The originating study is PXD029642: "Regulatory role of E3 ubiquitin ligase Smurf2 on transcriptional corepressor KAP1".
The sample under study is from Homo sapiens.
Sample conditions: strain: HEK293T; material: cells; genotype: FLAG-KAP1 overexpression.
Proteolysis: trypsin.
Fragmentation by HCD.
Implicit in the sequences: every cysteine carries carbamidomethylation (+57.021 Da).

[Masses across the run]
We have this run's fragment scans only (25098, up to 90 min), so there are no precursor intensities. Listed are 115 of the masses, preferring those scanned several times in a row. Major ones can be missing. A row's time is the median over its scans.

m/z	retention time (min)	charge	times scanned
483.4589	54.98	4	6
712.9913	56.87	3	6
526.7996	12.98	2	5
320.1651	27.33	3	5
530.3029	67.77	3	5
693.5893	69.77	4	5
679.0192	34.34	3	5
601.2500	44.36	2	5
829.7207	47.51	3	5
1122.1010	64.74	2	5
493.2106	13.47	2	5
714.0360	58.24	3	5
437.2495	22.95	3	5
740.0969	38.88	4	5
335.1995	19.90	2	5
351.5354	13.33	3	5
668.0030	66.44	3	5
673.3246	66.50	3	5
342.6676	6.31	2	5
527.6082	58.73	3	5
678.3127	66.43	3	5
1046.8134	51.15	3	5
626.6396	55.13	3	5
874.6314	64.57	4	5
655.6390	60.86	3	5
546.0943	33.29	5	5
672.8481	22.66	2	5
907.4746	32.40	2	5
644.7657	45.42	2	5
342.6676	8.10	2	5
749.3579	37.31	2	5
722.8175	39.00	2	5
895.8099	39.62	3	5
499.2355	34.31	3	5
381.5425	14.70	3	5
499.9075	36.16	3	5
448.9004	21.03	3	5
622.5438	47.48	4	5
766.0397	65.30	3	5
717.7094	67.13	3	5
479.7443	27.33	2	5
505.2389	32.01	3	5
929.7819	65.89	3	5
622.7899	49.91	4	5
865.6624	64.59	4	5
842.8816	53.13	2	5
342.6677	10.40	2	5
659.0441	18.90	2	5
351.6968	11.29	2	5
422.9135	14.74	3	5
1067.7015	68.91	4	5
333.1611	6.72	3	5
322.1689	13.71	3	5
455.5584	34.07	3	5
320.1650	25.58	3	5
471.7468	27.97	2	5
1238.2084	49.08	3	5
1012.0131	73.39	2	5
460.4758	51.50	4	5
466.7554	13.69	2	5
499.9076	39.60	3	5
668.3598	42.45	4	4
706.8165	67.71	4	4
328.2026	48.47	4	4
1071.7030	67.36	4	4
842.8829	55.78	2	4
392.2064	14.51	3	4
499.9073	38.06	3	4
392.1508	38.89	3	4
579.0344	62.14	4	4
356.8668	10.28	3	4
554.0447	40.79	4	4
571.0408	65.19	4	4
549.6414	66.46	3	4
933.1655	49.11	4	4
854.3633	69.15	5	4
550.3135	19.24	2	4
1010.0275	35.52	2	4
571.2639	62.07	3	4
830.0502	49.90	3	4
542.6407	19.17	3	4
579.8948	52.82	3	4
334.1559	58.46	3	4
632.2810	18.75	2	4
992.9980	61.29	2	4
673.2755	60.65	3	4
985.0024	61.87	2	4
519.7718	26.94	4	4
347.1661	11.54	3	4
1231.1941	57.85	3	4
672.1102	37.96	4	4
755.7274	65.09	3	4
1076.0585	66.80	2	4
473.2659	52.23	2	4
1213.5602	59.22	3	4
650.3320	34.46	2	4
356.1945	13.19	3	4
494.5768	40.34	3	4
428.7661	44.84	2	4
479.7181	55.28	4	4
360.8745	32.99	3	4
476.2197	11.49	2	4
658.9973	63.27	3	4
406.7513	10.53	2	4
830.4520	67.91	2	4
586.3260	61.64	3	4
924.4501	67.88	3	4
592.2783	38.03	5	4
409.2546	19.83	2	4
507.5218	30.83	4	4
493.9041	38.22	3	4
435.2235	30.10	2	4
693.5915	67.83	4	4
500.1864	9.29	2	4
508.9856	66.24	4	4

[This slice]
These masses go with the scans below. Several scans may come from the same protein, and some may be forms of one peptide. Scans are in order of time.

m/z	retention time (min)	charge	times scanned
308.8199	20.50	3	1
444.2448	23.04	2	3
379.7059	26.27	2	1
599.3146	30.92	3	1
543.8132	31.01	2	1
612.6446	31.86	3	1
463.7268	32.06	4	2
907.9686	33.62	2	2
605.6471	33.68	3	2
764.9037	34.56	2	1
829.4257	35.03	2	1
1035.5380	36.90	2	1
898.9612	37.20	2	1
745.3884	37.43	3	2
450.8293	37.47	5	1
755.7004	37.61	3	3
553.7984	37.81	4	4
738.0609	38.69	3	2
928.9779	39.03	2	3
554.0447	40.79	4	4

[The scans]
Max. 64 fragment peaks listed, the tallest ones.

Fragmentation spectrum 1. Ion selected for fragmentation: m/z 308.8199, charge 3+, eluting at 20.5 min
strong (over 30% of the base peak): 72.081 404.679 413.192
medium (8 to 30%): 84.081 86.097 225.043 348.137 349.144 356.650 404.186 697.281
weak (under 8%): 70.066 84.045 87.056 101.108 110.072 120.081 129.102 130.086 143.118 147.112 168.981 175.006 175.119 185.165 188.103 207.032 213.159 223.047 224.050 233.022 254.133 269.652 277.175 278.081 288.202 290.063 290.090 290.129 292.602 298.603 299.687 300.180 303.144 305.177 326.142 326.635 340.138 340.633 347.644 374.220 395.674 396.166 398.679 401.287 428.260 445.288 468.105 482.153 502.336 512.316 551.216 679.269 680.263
Suggested sequence: unassigned

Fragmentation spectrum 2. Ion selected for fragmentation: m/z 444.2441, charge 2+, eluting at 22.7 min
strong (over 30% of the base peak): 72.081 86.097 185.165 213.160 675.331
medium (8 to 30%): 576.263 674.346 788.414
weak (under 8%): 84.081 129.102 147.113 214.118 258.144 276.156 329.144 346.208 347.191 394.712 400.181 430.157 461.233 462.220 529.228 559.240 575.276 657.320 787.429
Suggested sequence: VLVNDAQ[Deamidated]K [confident, 98%]
From: Transcription intermediary factor 1-beta (TRIM28, Q13263)
Fragment annotation: y(1) 147.113; y(2) 276.156; y(3) 347.191; y(4) 462.220; y(5) 576.263; y(6) 675.331; y(7) 788.414; y(7)^2 394.712; b(2) 213.160; y(1)-18 129.102; y(2)-18 258.144; y(5)-17 559.240; y(6)-18 657.320; a(2) 185.165; VN internal 214.118; VND internal 329.144; VNDA internal 400.181; NDAQ[Deamidated] internal 430.157; V immonium 72.081; K-17 immonium 84.081; L/I immonium 86.097

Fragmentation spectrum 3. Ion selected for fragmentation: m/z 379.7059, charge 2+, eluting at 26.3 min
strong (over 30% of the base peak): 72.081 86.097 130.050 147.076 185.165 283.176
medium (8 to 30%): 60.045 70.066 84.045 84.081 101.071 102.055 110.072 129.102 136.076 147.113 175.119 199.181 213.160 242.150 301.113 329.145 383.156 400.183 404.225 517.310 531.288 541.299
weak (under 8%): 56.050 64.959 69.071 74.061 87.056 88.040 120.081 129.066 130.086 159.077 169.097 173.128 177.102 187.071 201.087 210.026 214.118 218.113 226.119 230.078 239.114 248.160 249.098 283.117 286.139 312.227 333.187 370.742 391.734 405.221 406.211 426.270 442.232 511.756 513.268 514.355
Compared with scan 2, this peptide measures about 129.08 Da lighter. Shared peaks include that scan's b(2). Shifted by that mass: scan 2's y(2) to 147.076 (y(1) here), y(3) to 218.113 (y(2) here).
Suggested sequence: VLVNDAQ [fairly confident, 90%]
From: Transcription intermediary factor 1-beta (TRIM28, Q13263)
Fragment annotation: y(1) 147.076; y(2) 218.113; b(2) 213.160; b(3) 312.227; b(4) 426.270; b(5) 541.299; y(1)-18 129.066; y(1)-17 130.050; y(2)-17 201.087; a(2) 185.165; DA-28 internal 159.077; DA internal 187.071; VN internal 214.118; ND internal 230.078; NDA internal 301.113; VND internal 329.145; VNDA internal 400.183; LVND internal 442.232; V immonium 72.081; Q-17 immonium 84.045; L/I immonium 86.097; N immonium 87.056; D immonium 88.040; Q immonium 101.071

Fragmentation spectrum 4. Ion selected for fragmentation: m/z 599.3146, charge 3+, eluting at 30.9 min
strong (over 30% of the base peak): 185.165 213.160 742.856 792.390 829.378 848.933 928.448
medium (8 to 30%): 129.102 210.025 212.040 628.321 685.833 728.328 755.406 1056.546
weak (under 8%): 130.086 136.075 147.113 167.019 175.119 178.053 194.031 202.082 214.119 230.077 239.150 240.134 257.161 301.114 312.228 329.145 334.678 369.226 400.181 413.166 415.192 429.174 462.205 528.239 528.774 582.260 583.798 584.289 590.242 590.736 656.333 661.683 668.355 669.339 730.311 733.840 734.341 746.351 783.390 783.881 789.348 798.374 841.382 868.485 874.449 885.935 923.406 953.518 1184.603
Relative to scan 3, this peptide measures about 1037.52 Da heavier. Recurring here: that scan's b(2) and b(3). Shifted by that mass: scan 3's y(1) to 1184.603 (y(10) here).
Suggested sequence: VLVNDAQKVTEGQQE[Dehydrated]R [tentative, 55%] or VLVNDAQKVT[Dehydrated]EGQQER [doubtful, 20%] or VLVNDAQKVTE[Dehydrated]GQQER [doubtful, 5%] or something unlisted [doubtful, 20%]
The peaks do not settle the modification site.
From: Transcription intermediary factor 1-beta (TRIM28, Q13263)
Fragment annotation, assuming the first: y(1) 175.119; y(6) 728.328; y(7) 829.378; y(7)^2 415.192; y(8) 928.448; y(9) 1056.546; y(9)^2 528.774; y(10) 1184.603; y(11)^2 628.321; y(12)^2 685.833; y(13)^2 742.856; y(14)^2 792.390; y(15)^2 848.933; b(2) 213.160; b(3) 312.228; b(8) 868.485; y(5)-17 582.260; y(10)-18^2 583.798; y(10)-17^2 584.289; y(13)-17^2 734.341; y(14)-18^2 783.390; y(14)-17^2 783.881; a(2) 185.165; ND-28 internal 202.082; VN internal 214.119; ND internal 230.077; QK internal 257.161; NDA internal 301.114; VND internal 329.145; VNDA internal 400.181; NDAQ internal 429.174

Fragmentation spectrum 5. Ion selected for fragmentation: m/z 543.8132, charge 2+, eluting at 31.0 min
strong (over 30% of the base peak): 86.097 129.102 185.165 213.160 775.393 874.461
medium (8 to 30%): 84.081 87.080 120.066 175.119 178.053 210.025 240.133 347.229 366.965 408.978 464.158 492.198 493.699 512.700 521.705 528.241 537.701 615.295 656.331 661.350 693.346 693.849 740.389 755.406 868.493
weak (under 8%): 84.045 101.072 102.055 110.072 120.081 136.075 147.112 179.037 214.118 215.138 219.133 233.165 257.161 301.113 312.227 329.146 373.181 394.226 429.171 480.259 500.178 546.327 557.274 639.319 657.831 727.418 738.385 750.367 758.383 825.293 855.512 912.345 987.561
Against scan 3, this peptide measures about 328.21 Da heavier. Shared peaks include scan 3's b(2) and b(3). Shifted by that mass: scan 3's y(2) to 546.327 (y(5) here).
Suggested sequence: VLVNDAQKVT [confident, 99%]
From: Transcription intermediary factor 1-beta (TRIM28, Q13263)
Fragment annotation: y(1) 120.066; y(2) 219.133; y(3) 347.229; y(5) 546.327; y(6) 661.350; y(7) 775.393; y(8) 874.461; b(2) 213.160; b(3) 312.227; b(7) 740.389; b(8) 868.493; y(1)-18 102.055; a(2) 185.165; VN internal 214.118; QK internal 257.161; NDA internal 301.113; VND internal 329.146; NDAQ internal 429.171; Q-17 immonium 84.045; K-17 immonium 84.081; L/I immonium 86.097; Q immonium 101.072

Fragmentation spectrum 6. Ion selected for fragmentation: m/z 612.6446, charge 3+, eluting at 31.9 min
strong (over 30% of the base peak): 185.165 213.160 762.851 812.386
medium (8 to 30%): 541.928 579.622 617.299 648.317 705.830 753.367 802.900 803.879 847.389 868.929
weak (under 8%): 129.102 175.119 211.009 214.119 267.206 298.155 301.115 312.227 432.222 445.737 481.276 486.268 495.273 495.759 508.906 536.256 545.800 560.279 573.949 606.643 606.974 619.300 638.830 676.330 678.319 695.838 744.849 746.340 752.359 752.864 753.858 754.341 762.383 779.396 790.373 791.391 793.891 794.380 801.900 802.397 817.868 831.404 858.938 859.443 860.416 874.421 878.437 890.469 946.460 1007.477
Suggested sequence: VLVNDAQKVTEGQQER with a sodium ion in place of a proton (+21.982 Da) (unlocalised) [fairly confident, 90%]
From: Transcription intermediary factor 1-beta (TRIM28, Q13263)
Fragment annotation: y(1) 175.119; y(3) 432.222; y(4) 560.279; y(5) 617.299; y(6) 746.340; y(7) 847.389; y(8) 946.460; y(12)^2 705.830; y(13)^2 762.851; y(13)^3 508.906; y(14)^2 812.386; y(14)^3 541.928; y(15)^2 868.929; y(15)^3 579.622; b(2) 213.160; b(3) 312.227; b(7) 762.383; b(8) 890.469; b(8)^2 445.737; b(9)^2 495.273; b(10)^2 545.800; b(12)^2 638.830; b(15)^2 831.404; y(13)-18^2 753.858; y(13)-17^2 754.341; y(14)-17^2 803.879; y(15)-17^2 860.416; b(9)-18^2 486.268; a(2) 185.165; precursor-18^3 606.643; precursor-17^3 606.974; VN internal 214.119

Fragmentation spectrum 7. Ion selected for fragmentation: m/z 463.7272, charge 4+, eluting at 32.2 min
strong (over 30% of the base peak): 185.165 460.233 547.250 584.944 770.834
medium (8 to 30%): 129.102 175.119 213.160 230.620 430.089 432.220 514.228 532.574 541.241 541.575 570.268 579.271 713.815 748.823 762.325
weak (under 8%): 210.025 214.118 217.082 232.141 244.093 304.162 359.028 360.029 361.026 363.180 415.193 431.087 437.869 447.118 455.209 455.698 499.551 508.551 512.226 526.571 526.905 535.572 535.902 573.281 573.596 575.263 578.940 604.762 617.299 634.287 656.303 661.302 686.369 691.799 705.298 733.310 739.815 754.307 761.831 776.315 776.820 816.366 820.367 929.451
Compared with scan 6, the neutral mass is about 15.97 Da heavier. Shared peaks include scan 6's b(2), y(1), y(3) and y(5). Moved by the same mass, divided by the ion's charge: that scan's y(12)^2 to 713.815, y(13)^2 to 770.834, y(13)^3 to 514.228, y(14)^2 to 820.367, y(14)^3 to 547.250.
Suggested sequence: VLVNDAQKVTEGQQER plus a calcium ion in place of two protons (+37.947 Da), site not determined [fairly confident, 90%]
From: Transcription intermediary factor 1-beta (TRIM28, Q13263)
Fragment annotation: y(1) 175.119; y(2) 304.162; y(3) 432.220; y(5) 617.299; y(11)^2 656.303; y(11)^3 437.869; y(12)^2 713.815; y(13)^2 770.834; y(13)^3 514.228; y(14)^2 820.367; y(14)^3 547.250; y(15)^3 584.944; b(2) 213.160; y(3)-17 415.193; y(12)-17^2 705.298; y(13)-18^2 761.831; y(13)-17^2 762.325; a(2) 185.165; VN internal 214.118

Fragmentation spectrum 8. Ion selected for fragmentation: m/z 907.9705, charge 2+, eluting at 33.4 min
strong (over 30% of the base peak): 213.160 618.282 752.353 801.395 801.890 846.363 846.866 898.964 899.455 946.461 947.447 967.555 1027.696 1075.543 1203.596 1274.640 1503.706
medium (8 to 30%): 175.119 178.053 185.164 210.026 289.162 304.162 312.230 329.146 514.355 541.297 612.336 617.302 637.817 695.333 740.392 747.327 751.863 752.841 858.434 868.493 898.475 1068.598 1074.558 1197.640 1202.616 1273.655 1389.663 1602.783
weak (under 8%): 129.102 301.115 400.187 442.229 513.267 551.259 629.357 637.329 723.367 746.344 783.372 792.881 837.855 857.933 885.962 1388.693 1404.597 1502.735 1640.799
Compared with scan 2, this peptide measures about 927.45 Da heavier. The peaks in common include scan 2's b(2). Moved by the same mass: scan 2's y(2) to 1203.596 (y(10) here), y(3) to 1274.640 (y(11) here), y(4) to 1389.663 (y(12) here), y(5) to 1503.706 (y(13) here), y(6) to 1602.783 (y(14) here).
Suggested sequence: VLVNDAQKVTEGQQ[Deamidated]ER [leaning, 70%] or VLVNDAQKVTEGQ[Deamidated]QER [doubtful, 25%]
The peaks do not settle the modification site.
From: Transcription intermediary factor 1-beta (TRIM28, Q13263)
Fragment annotation, assuming the first: y(1) 175.119; y(2) 304.162; y(5) 618.282; y(6) 747.327; y(8) 947.447; y(9) 1075.543; y(10) 1203.596; y(11) 1274.640; y(11)^2 637.817; y(12) 1389.663; y(12)^2 695.333; y(13) 1503.706; y(13)^2 752.353; y(14) 1602.783; y(14)^2 801.890; y(15)^2 858.434; b(2) 213.160; b(3) 312.230; b(5) 541.297; b(6) 612.336; b(7) 740.392; b(8) 868.493; b(9) 967.555; b(10) 1068.598; b(11) 1197.640; b(15) 1640.799; y(14)-18^2 792.881; b(7)-17 723.367; a(2) 185.164; precursor-18^2 898.964; precursor-17^2 899.455; NDA internal 301.115; VND internal 329.146; LVND internal 442.229

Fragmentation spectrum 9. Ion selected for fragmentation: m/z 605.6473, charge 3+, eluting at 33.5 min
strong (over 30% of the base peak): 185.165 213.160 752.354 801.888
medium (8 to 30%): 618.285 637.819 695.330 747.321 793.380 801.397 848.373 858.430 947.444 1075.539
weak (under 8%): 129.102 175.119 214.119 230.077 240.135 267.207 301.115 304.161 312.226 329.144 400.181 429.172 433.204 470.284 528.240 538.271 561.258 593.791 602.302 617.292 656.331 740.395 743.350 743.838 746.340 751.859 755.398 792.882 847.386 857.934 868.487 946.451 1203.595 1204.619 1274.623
Relative to scan 2, the neutral mass is about 927.45 Da heavier. Recurring here: scan 2's b(2). Shifted by that mass, divided by the ion's charge: scan 2's y(2) to 1203.595 (y(10) here), y(3) to 1274.623 (y(11) here), y(7)^2 to 858.430 (y(15)^2 here).
Suggested sequence: VLVNDAQKVTEGQQ[Deamidated]ER [fairly confident, 95%]
From: Transcription intermediary factor 1-beta (TRIM28, Q13263)
Fragment annotation: y(1) 175.119; y(2) 304.161; y(3) 433.204; y(4) 561.258; y(5) 618.285; y(6) 747.321; y(7) 848.373; y(8) 947.444; y(9) 1075.539; y(9)^2 538.271; y(10) 1203.595; y(10)^2 602.302; y(11) 1274.623; y(11)^2 637.819; y(12)^2 695.330; y(13)^2 752.354; y(14)^2 801.888; y(15)^2 858.430; b(2) 213.160; b(3) 312.226; b(7) 740.395; b(8) 868.487; y(10)-17^2 593.791; y(13)-18^2 743.350; y(13)-17^2 743.838; y(14)-18^2 792.882; y(14)-17^2 793.380; a(2) 185.165; VN internal 214.119; ND internal 230.077; NDA internal 301.115; VND internal 329.144; VNDA internal 400.181; NDAQ internal 429.172

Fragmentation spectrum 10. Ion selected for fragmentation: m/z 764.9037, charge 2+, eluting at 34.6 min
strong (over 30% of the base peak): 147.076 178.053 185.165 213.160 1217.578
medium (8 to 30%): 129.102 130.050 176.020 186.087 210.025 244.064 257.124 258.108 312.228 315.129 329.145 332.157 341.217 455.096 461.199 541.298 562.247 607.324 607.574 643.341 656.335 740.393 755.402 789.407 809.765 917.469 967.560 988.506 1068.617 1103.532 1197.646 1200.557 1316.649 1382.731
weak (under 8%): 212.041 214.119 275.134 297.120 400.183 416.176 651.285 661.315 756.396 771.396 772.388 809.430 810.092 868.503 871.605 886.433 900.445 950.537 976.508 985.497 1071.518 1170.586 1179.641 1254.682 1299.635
Relative to scan 5, this peptide measures about 442.18 Da heavier. The peaks in common include scan 5's b(2), b(3) and b(7). Moved by the same mass: that scan's y(1) to 562.247 (y(5) here), y(2) to 661.315 (y(6) here), y(3) to 789.407 (y(7) here), y(5) to 988.506 (y(9) here), y(6) to 1103.532 (y(10) here).
Suggested sequence: VLVNDAQKVTEGQQ [confident, 99%]
From: Transcription intermediary factor 1-beta (TRIM28, Q13263)
Fragment annotation: y(1) 147.076; y(2) 275.134; y(3) 332.157; y(4) 461.199; y(5) 562.247; y(6) 661.315; y(7) 789.407; y(8) 917.469; y(9) 988.506; y(10) 1103.532; y(11) 1217.578; y(12) 1316.649; b(2) 213.160; b(3) 312.228; b(5) 541.298; b(7) 740.393; b(9) 967.560; b(11) 1197.646; b(13) 1382.731; y(1)-17 130.050; y(2)-18 257.124; y(2)-17 258.108; y(3)-17 315.129; y(7)-18 771.396; y(7)-17 772.388; y(8)-17 900.445; y(11)-17 1200.557; b(9)-17 950.537; b(11)-18 1179.641; a(2) 185.165; precursor-17^2 756.396; GQ internal 186.087; VN internal 214.119; VND internal 329.145; VNDA internal 400.183; TEGQ internal 416.176

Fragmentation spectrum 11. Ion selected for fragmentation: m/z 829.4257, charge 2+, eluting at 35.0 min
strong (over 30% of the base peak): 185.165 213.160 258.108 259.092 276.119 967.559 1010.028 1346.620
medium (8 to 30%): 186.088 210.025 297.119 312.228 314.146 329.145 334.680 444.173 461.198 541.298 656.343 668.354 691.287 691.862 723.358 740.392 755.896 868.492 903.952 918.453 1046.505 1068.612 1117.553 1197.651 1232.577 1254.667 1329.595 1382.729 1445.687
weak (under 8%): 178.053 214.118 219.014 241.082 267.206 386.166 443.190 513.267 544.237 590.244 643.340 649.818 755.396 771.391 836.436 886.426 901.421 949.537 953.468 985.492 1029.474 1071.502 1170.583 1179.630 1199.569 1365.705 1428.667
Against scan 10, the neutral mass is about 129.04 Da heavier. Shared peaks include scan 10's b(2), b(3), b(5), b(7), b(9), b(11) and b(13). Shifted by that mass: that scan's y(1) to 276.119 (y(2) here), y(3) to 461.198 (y(4) here), y(4) to 590.244 (y(5) here), y(5) to 691.287 (y(6) here), y(7) to 918.453 (y(8) here).
Suggested sequence: VLVNDAQKVTEGQQE [confident, 99%]
From: Transcription intermediary factor 1-beta (TRIM28, Q13263)
Fragment annotation: y(2) 276.119; y(4) 461.198; y(5) 590.244; y(6) 691.287; y(8) 918.453; y(9) 1046.505; y(10) 1117.553; y(11) 1232.577; y(12) 1346.620; y(13) 1445.687; b(2) 213.160; b(3) 312.228; b(5) 541.298; b(7) 740.392; b(8) 868.492; b(9) 967.559; b(10) 1068.612; b(11) 1197.651; b(12) 1254.667; b(13) 1382.729; b(13)^2 691.862; b(14)^2 755.896; y(2)-18 258.108; y(2)-17 259.092; y(3)-18 386.166; y(4)-18 443.190; y(4)-17 444.173; y(8)-17 901.421; y(9)-17 1029.474; y(12)-17 1329.595; y(13)-17 1428.667; b(9)-18 949.537; b(11)-18 1179.630; b(13)-17 1365.705; a(2) 185.165; GQ internal 186.088; VN internal 214.118; GQQ internal 314.146; VND internal 329.145

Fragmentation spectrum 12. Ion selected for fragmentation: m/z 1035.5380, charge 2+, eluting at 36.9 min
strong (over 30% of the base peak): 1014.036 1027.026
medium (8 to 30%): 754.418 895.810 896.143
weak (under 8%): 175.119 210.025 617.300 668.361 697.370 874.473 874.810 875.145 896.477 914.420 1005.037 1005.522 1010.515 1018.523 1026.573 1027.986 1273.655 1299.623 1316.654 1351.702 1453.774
Suggested sequence: GRVLVNDAQK[Carbamyl]VTEGQQER [doubtful, 35%] or something unlisted [leaning, 65%]
From: Transcription intermediary factor 1-beta (TRIM28, Q13263), if the peptide is right
Fragment annotation: y(1) 175.119; y(5) 617.300; y(11) 1316.654; b(7) 754.418; b(13) 1453.774; y(11)-17 1299.623; precursor-17^2 1027.026

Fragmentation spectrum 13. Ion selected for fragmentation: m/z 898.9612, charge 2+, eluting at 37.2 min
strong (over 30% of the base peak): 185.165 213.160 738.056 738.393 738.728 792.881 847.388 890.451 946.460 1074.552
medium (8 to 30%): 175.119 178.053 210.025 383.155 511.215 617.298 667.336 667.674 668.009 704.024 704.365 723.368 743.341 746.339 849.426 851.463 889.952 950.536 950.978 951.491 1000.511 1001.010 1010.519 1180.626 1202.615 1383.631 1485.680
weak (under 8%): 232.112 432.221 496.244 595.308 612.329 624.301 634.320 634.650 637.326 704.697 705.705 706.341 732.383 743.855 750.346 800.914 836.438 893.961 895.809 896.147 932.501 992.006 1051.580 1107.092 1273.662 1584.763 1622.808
Relative to scan 9, this peptide measures about 18.01 Da lighter. Shared peaks include that scan's b(2) and y(1). Moved by the same mass, divided by the ion's charge: scan 9's y(13)^2 to 743.341, y(14)^2 to 792.881, y(15)^2 to 849.426.
Suggested sequence: VLVN[Ammonia-loss]DAQKVTEGQQER [leaning, 75%] or something unlisted [doubtful, 25%]
From: Transcription intermediary factor 1-beta (TRIM28, Q13263), if the peptide is right
Fragment annotation: y(1) 175.119; y(3) 432.221; y(5) 617.298; y(6) 746.339; y(7) 847.388; y(8) 946.460; y(9) 1074.552; y(10) 1202.615; y(11) 1273.662; y(11)^2 637.326; y(13) 1485.680; y(13)^2 743.341; y(14) 1584.763; y(14)^2 792.881; y(15)^2 849.426; b(2) 213.160; b(6) 595.308; b(7) 723.368; b(8) 851.463; b(9) 950.536; b(10) 1051.580; b(11) 1180.626; b(15) 1622.808; b(7)-17 706.341; a(2) 185.165; precursor-18^2 889.952; precursor-17^2 890.451; VN[Ammonia-loss]DA internal 383.155

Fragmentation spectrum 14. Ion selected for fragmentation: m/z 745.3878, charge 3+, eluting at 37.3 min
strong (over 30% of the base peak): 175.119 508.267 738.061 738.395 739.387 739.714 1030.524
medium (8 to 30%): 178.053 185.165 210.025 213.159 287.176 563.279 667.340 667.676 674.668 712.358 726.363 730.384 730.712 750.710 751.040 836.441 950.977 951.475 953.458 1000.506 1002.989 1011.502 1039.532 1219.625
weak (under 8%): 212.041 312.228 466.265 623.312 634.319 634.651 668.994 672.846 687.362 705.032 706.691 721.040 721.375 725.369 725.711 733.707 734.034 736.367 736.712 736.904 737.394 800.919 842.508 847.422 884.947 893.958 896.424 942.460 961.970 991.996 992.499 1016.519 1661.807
Compared with scan 6, the neutral mass is about 398.23 Da heavier. The peaks in common include that scan's b(2), b(3) and y(1). Moved by the same mass, divided by the ion's charge: scan 6's b(15)^2 to 1030.524 (b(18)^2 here), y(13)^2 to 961.970 (y(16)^2 here), y(14)^2 to 1011.502 (y(17)^2 here), y(14)^3 to 674.668 (y(17)^3 here).
Suggested sequence: VLVNDAQKVTEGQQERLER + a sodium ion in place of a proton (+21.982 Da) (site open) [fairly confident, 90%]
From: Transcription intermediary factor 1-beta (TRIM28, Q13263)
Fragment annotation: y(1) 175.119; y(4)^2 287.176; y(8)^2 508.267; y(10)^2 623.312; y(11)^2 672.846; y(13)^2 800.919; y(14)^2 836.441; y(16)^2 961.970; y(17)^2 1011.502; y(17)^3 674.668; b(2) 213.159; b(3) 312.228; b(5) 563.279; b(6) 634.319; b(11) 1219.625; b(15) 1661.807; b(18)^2 1030.524; y(15)-17^2 896.424; y(16)-17^2 953.458; y(17)-17^2 1002.989; a(2) 185.165; precursor-18^3 739.387; precursor-17^3 739.714

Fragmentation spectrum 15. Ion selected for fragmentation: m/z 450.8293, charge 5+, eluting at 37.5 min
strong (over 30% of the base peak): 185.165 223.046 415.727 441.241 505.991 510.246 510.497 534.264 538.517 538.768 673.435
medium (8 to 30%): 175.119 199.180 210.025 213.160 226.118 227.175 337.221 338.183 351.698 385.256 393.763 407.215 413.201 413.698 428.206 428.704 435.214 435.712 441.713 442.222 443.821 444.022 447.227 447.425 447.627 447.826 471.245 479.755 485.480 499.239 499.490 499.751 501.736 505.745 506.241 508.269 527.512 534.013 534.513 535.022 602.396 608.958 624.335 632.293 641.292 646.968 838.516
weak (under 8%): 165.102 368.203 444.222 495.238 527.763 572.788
Relative to scan 7, the neutral mass is about 398.23 Da heavier. Shared peaks include that scan's b(2) and y(1). Shifted by that mass, divided by the ion's charge: scan 7's y(13)^3 to 646.968 (y(16)^3 here).
Suggested sequence: VLVNDAQKVTEGQQERLER, carrying a calcium ion in place of two protons (+37.947 Da) at an undetermined site [fairly confident, 90%]
From: Transcription intermediary factor 1-beta (TRIM28, Q13263)
Fragment annotation: y(1) 175.119; y(5)^2 351.698; y(6)^2 415.727; y(7)^2 479.755; y(8)^2 508.269; y(9)^2 572.788; y(15)^3 608.958; y(16)^3 646.968; b(2) 213.160; y(6)-17^2 407.215; y(7)-17^2 471.245; y(8)-17^2 499.751; a(2) 185.165; precursor-18^5 447.227; precursor-17^5 447.425; precursor-17^5 M+1 447.627; precursor-17^5 M+2 447.826

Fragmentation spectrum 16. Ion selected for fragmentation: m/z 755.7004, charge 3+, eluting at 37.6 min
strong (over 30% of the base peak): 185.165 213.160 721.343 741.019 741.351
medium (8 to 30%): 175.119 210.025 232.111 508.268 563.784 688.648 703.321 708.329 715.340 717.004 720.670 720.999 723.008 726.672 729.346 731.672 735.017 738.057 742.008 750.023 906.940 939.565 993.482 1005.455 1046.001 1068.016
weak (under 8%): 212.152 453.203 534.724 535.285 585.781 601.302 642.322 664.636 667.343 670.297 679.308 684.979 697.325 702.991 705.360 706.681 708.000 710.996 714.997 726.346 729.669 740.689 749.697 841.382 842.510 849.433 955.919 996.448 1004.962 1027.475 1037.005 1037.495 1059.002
Suggested sequence: VLVNDAQKVTEGQQERLER, carrying an iron(III) ion in place of three protons (+52.911 Da) at an undetermined site [tentative, 40%] or something unlisted [tentative, 60%]
From: Transcription intermediary factor 1-beta (TRIM28, Q13263), if the peptide is right
Fragment annotation: y(1) 175.119; y(8)^2 508.268; y(17)^3 684.979; b(2) 213.160; b(18)^2 1046.001; y(9)-18^2 563.784; b(18)-17^2 1037.495; a(2) 185.165; precursor-18^3 749.697; precursor-17^3 750.023

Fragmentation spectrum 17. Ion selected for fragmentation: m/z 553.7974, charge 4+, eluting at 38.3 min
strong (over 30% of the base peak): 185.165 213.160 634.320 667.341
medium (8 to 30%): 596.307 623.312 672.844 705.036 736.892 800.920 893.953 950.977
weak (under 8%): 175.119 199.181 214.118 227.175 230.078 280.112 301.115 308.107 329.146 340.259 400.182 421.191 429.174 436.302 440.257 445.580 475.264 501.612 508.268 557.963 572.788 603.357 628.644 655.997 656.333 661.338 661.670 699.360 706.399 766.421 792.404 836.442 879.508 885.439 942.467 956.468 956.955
Against scan 14, this peptide measures about 21.98 Da lighter. The peaks in common include scan 14's b(2), y(1), y(8)^2, y(10)^2, y(11)^2, y(13)^2 and y(14)^2. Shifted by that mass, divided by the ion's charge: scan 14's y(16)^2 to 950.977, y(17)^3 to 667.341.
Suggested sequence: VLVNDAQKVTEGQQERLER [confident, 99%]
From: Transcription intermediary factor 1-beta (TRIM28, Q13263)
Fragment annotation: y(1) 175.119; y(8)^2 508.268; y(9)^2 572.788; y(10)^2 623.312; y(11)^2 672.844; y(12)^2 736.892; y(13)^2 800.920; y(14)^2 836.442; y(14)^3 557.963; y(15)^2 893.953; y(15)^3 596.307; y(16)^2 950.977; y(16)^3 634.320; y(17)^3 667.341; y(18)^3 705.036; b(2) 213.160; y(13)-17^2 792.404; y(15)-17^2 885.439; y(16)-17^2 942.467; a(2) 185.165; VN internal 214.118; ND internal 230.078; NDA internal 301.115; VND internal 329.146; VNDA internal 400.182; NDAQ internal 429.174

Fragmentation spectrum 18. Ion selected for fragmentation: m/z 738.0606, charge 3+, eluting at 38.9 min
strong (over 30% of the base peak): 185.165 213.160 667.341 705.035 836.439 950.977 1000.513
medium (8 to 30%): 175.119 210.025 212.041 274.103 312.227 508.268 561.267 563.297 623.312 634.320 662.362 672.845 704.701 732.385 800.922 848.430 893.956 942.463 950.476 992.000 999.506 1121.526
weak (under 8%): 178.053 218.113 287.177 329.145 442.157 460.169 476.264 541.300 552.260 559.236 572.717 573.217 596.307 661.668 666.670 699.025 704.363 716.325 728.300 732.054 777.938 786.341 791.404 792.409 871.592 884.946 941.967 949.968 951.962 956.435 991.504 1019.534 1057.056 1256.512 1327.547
The same neutral mass as scan 17, in a different charge state. The peaks in common include scan 17's y(11)^2, y(13)^2, y(14)^2, y(15)^2, y(16)^2, y(16)^3, y(17)^3 and y(18)^3.
Suggested sequence: VLVNDAQKVTEGQQERLER [confident, 99%]
From: Transcription intermediary factor 1-beta (TRIM28, Q13263)
Fragment annotation: y(1) 175.119; y(4)^2 287.177; y(8)^2 508.268; y(10)^2 623.312; y(11)^2 672.845; y(13)^2 800.922; y(14)^2 836.439; y(15)^2 893.956; y(16)^2 950.977; y(16)^3 634.320; y(17)^2 1000.513; y(17)^3 667.341; y(18)^2 1057.056; y(18)^3 705.035; b(2) 213.160; b(3) 312.227; b(5) 541.300; b(18)^2 1019.534; y(13)-17^2 792.409; y(15)-18^2 884.946; y(16)-18^2 941.967; y(16)-17^2 942.463; y(17)-18^2 991.504; y(17)-17^2 992.000; a(2) 185.165; precursor-18^3 732.054; precursor-17^3 732.385; VND internal 329.145

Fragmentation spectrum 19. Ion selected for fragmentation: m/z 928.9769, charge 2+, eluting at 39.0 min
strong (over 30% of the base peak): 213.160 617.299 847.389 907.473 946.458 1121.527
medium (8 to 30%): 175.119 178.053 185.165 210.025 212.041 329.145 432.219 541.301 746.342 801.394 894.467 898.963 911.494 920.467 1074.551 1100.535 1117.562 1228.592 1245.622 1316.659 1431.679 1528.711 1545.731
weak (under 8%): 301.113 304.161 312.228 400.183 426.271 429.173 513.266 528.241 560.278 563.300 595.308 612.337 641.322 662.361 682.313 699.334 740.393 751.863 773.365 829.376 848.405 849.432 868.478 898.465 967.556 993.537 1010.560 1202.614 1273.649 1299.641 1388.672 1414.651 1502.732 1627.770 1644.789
Against scan 7, the neutral mass is about 5.06 Da heavier. The peaks in common include scan 7's b(2), y(1), y(2), y(3) and y(5). Shifted by that mass, divided by the ion's charge: that scan's y(13)^2 to 773.365.
Suggested sequence: VLVNDAQK[Carbamyl]VTEGQQER [fairly confident, 90%]
From: Transcription intermediary factor 1-beta (TRIM28, Q13263)
Fragment annotation: y(1) 175.119; y(2) 304.161; y(3) 432.219; y(4) 560.278; y(5) 617.299; y(6) 746.342; y(7) 847.389; y(8) 946.458; y(9) 1117.562; y(10) 1245.622; y(11) 1316.659; y(12) 1431.679; y(13) 1545.731; y(13)^2 773.365; y(14) 1644.789; b(2) 213.160; b(3) 312.228; b(4) 426.271; b(5) 541.301; b(6) 612.337; b(7) 740.393; b(8) 911.494; b(9) 1010.560; y(7)-18 829.376; y(9)-17 1100.535; y(10)-17 1228.592; y(12)-17 1414.651; y(14)-17 1627.770; b(6)-17 595.308; b(8)-17 894.467; b(9)-17 993.537; a(2) 185.165; precursor-17^2 920.467; NDA internal 301.113; VND internal 329.145; VNDA internal 400.183; NDAQ internal 429.173

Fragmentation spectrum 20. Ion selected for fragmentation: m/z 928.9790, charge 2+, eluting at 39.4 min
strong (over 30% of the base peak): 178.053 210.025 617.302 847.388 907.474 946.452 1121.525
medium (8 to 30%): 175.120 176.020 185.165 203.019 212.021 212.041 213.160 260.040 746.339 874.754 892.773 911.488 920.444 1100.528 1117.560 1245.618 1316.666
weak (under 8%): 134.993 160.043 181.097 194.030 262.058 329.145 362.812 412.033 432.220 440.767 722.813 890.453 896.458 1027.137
Same precursor as scan 19 and at about the same time. Recurring here: scan 19's y(3), y(5), y(6), y(7), y(8), y(9), y(10) and y(11).
Suggested sequence: VLVNDAQK[Carbamyl]VTEGQQER [fairly confident, 90%]
From: Transcription intermediary factor 1-beta (TRIM28, Q13263)
Fragment annotation: y(1) 175.120; y(3) 432.220; y(5) 617.302; y(6) 746.339; y(7) 847.388; y(8) 946.452; y(9) 1117.560; y(10) 1245.618; y(11) 1316.666; b(2) 213.160; b(8) 911.488; y(9)-17 1100.528; a(2) 185.165; VND internal 329.145

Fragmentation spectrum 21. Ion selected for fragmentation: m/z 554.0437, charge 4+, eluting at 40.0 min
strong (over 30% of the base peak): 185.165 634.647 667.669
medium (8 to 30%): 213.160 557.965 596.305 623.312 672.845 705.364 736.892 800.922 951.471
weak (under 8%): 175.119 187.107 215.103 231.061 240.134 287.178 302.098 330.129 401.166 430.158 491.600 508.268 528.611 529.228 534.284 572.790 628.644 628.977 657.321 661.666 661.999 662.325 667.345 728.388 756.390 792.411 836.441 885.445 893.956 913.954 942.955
Compared with scan 17, the neutral mass is about 0.99 Da heavier. The peaks in common include that scan's y(10)^2, y(11)^2, y(12)^2, y(13)^2, y(14)^2, y(14)^3, y(15)^2 and y(15)^3. Shifted by that mass, divided by the ion's charge: scan 17's y(16)^2 to 951.471, y(16)^3 to 634.647, y(17)^3 to 667.669, y(18)^3 to 705.364.
Suggested sequence: VLVN[Deamidated]DAQKVTEGQQERLER [confident, 98%]
From: Transcription intermediary factor 1-beta (TRIM28, Q13263)
Fragment annotation: y(1) 175.119; y(4)^2 287.178; y(8)^2 508.268; y(9)^2 572.790; y(10)^2 623.312; y(11)^2 672.845; y(12)^2 736.892; y(12)^3 491.600; y(13)^2 800.922; y(13)^3 534.284; y(14)^2 836.441; y(14)^3 557.965; y(15)^2 893.956; y(15)^3 596.305; y(16)^2 951.471; y(16)^3 634.647; y(17)^3 667.669; y(18)^3 705.364; b(2) 213.160; b(14)^2 756.390; y(12)-17^2 728.388; y(13)-17^2 792.411; y(15)-17^2 885.445; y(16)-17^2 942.955; a(2) 185.165; VN[Deamidated]-28 internal 187.107; VN[Deamidated] internal 215.103; N[Deamidated]D internal 231.061; N[Deamidated]DA internal 302.098; VN[Deamidated]D internal 330.129; VN[Deamidated]DA internal 401.166; N[Deamidated]DAQ internal 430.158

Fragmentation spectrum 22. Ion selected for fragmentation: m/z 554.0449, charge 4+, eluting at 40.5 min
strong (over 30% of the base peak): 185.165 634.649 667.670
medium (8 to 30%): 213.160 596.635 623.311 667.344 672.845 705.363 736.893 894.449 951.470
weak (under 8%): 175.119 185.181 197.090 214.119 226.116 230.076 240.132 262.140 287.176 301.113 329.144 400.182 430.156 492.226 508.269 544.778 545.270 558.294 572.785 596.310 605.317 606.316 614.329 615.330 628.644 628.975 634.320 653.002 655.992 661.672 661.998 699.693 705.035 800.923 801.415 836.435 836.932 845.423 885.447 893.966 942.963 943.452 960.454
The same precursor as scan 21 and at about the same time. A modification may sit on another residue here, which would move the fragments between the two sites. Recurring here: scan 21's y(9)^2, y(10)^2, y(11)^2, y(12)^2, y(16)^2, y(16)^3, y(17)^3 and y(18)^3.
Suggested sequence: VLVNDAQ[Deamidated]KVTEGQQERLER [fairly confident, 90%] or VLVN[Deamidated]DAQKVTEGQQERLER [doubtful, 5%]
The peaks do not settle the modification site.
From: Transcription intermediary factor 1-beta (TRIM28, Q13263)
Fragment annotation, assuming the first: y(1) 175.119; y(4)^2 287.176; y(8)^2 508.269; y(9)^2 572.785; y(10)^2 623.311; y(11)^2 672.845; y(12)^2 736.893; y(13)^2 801.415; y(14)^2 836.932; y(14)^3 558.294; y(15)^2 894.449; y(15)^3 596.635; y(16)^2 951.470; y(16)^3 634.649; y(17)^3 667.670; y(18)^3 705.363; b(2) 213.160; y(15)-18^2 885.447; y(16)-17^2 942.963; a(2) 185.165; VN internal 214.119; ND internal 230.076; NDA internal 301.113; VND internal 329.144; VNDA internal 400.182; NDAQ[Deamidated] internal 430.156

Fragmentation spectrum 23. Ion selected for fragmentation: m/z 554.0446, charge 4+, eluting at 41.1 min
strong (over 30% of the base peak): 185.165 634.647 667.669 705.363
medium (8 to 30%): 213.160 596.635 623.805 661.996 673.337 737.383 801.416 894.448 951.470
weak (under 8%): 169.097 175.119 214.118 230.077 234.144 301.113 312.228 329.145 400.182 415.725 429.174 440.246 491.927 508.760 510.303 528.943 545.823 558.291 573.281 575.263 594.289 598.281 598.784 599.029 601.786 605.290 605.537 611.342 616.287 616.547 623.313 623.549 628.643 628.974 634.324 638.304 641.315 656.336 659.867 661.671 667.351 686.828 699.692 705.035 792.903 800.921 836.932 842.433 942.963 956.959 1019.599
The same precursor as scan 22. A modification may sit on another residue here, which would move the fragments between the two sites. Shared peaks include that scan's y(14)^2, y(14)^3, y(15)^2, y(15)^3, y(16)^2, y(16)^3, y(17)^3 and y(18)^3.
Suggested sequence: VLVNDAQKVTEGQ[Deamidated]QERLER [leaning, 80%] or VLVNDAQKVTEGQQ[Deamidated]ERLER [doubtful, 15%]
The peaks do not settle the modification site.
From: Transcription intermediary factor 1-beta (TRIM28, Q13263)
Fragment annotation, assuming the first: y(1) 175.119; y(6)^2 415.725; y(8)^2 508.760; y(9)^2 573.281; y(10)^2 623.805; y(11)^2 673.337; y(12)^2 737.383; y(12)^3 491.927; y(13)^2 801.416; y(14)^2 836.932; y(14)^3 558.291; y(15)^2 894.448; y(15)^3 596.635; y(16)^2 951.470; y(16)^3 634.647; y(17)^3 667.669; y(18)^3 705.363; b(2) 213.160; b(3) 312.228; y(13)-17^2 792.903; y(16)-17^2 942.963; a(2) 185.165; VN internal 214.118; ND internal 230.077; NDA internal 301.113; VND internal 329.145; VNDA internal 400.182; NDAQ internal 429.174

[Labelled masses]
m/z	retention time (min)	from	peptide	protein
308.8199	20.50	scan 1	no label	-
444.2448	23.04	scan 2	VLVNDAQ[Deamidated]K	TRIM28
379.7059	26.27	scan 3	VLVNDAQ	TRIM28
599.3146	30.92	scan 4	VLVNDAQKVTEGQQE[Dehydrated]R (site uncertain)	TRIM28
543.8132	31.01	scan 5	VLVNDAQKVT	TRIM28
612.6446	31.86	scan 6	VLVNDAQKVTEGQQER plus a sodium ion in place of a proton (+21.982 Da), site not determined	TRIM28
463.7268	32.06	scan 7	VLVNDAQKVTEGQQER with a calcium ion in place of two protons (+37.947 Da); the site is not settled	TRIM28
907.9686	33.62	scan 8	VLVNDAQKVTEGQQ[Deamidated]ER (site uncertain)	TRIM28
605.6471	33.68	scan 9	VLVNDAQKVTEGQQ[Deamidated]ER	TRIM28
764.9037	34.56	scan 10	VLVNDAQKVTEGQQ	TRIM28
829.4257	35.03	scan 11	VLVNDAQKVTEGQQE	TRIM28
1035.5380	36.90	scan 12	GRVLVNDAQK[Carbamyl]VTEGQQER (only a guess)	TRIM28, if the peptide is right
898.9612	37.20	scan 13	VLVN[Ammonia-loss]DAQKVTEGQQER (uncertain)	TRIM28, if the peptide is right
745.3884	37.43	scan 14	VLVNDAQKVTEGQQERLER with a sodium ion in place of a proton (+21.982 Da); the site is not settled	TRIM28
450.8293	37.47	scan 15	VLVNDAQKVTEGQQERLER with a calcium ion in place of two protons (+37.947 Da); the site is not settled	TRIM28
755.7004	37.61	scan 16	VLVNDAQKVTEGQQERLER and an iron(III) ion in place of three protons (+52.911 Da), position not fixed by the fragments (only a guess)	TRIM28, if the peptide is right
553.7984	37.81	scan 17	VLVNDAQKVTEGQQERLER	TRIM28
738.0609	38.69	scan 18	VLVNDAQKVTEGQQERLER	TRIM28
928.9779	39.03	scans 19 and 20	VLVNDAQK[Carbamyl]VTEGQQER	TRIM28
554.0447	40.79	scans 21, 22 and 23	VLVN[Deamidated]DAQKVTEGQQERLER	TRIM28

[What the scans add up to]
- Scans 2, 3, 4, 5, 6, 7, 8, 9, 10, 11, 14, 15, 17, 18, 19, 20, 21, 22 and 23: 7 peptides of Transcription intermediary factor 1-beta (TRIM28, Q13263). These scans cover residues 312-330 of its 835 residues. Scans 12, 13 and 16 may belong here too.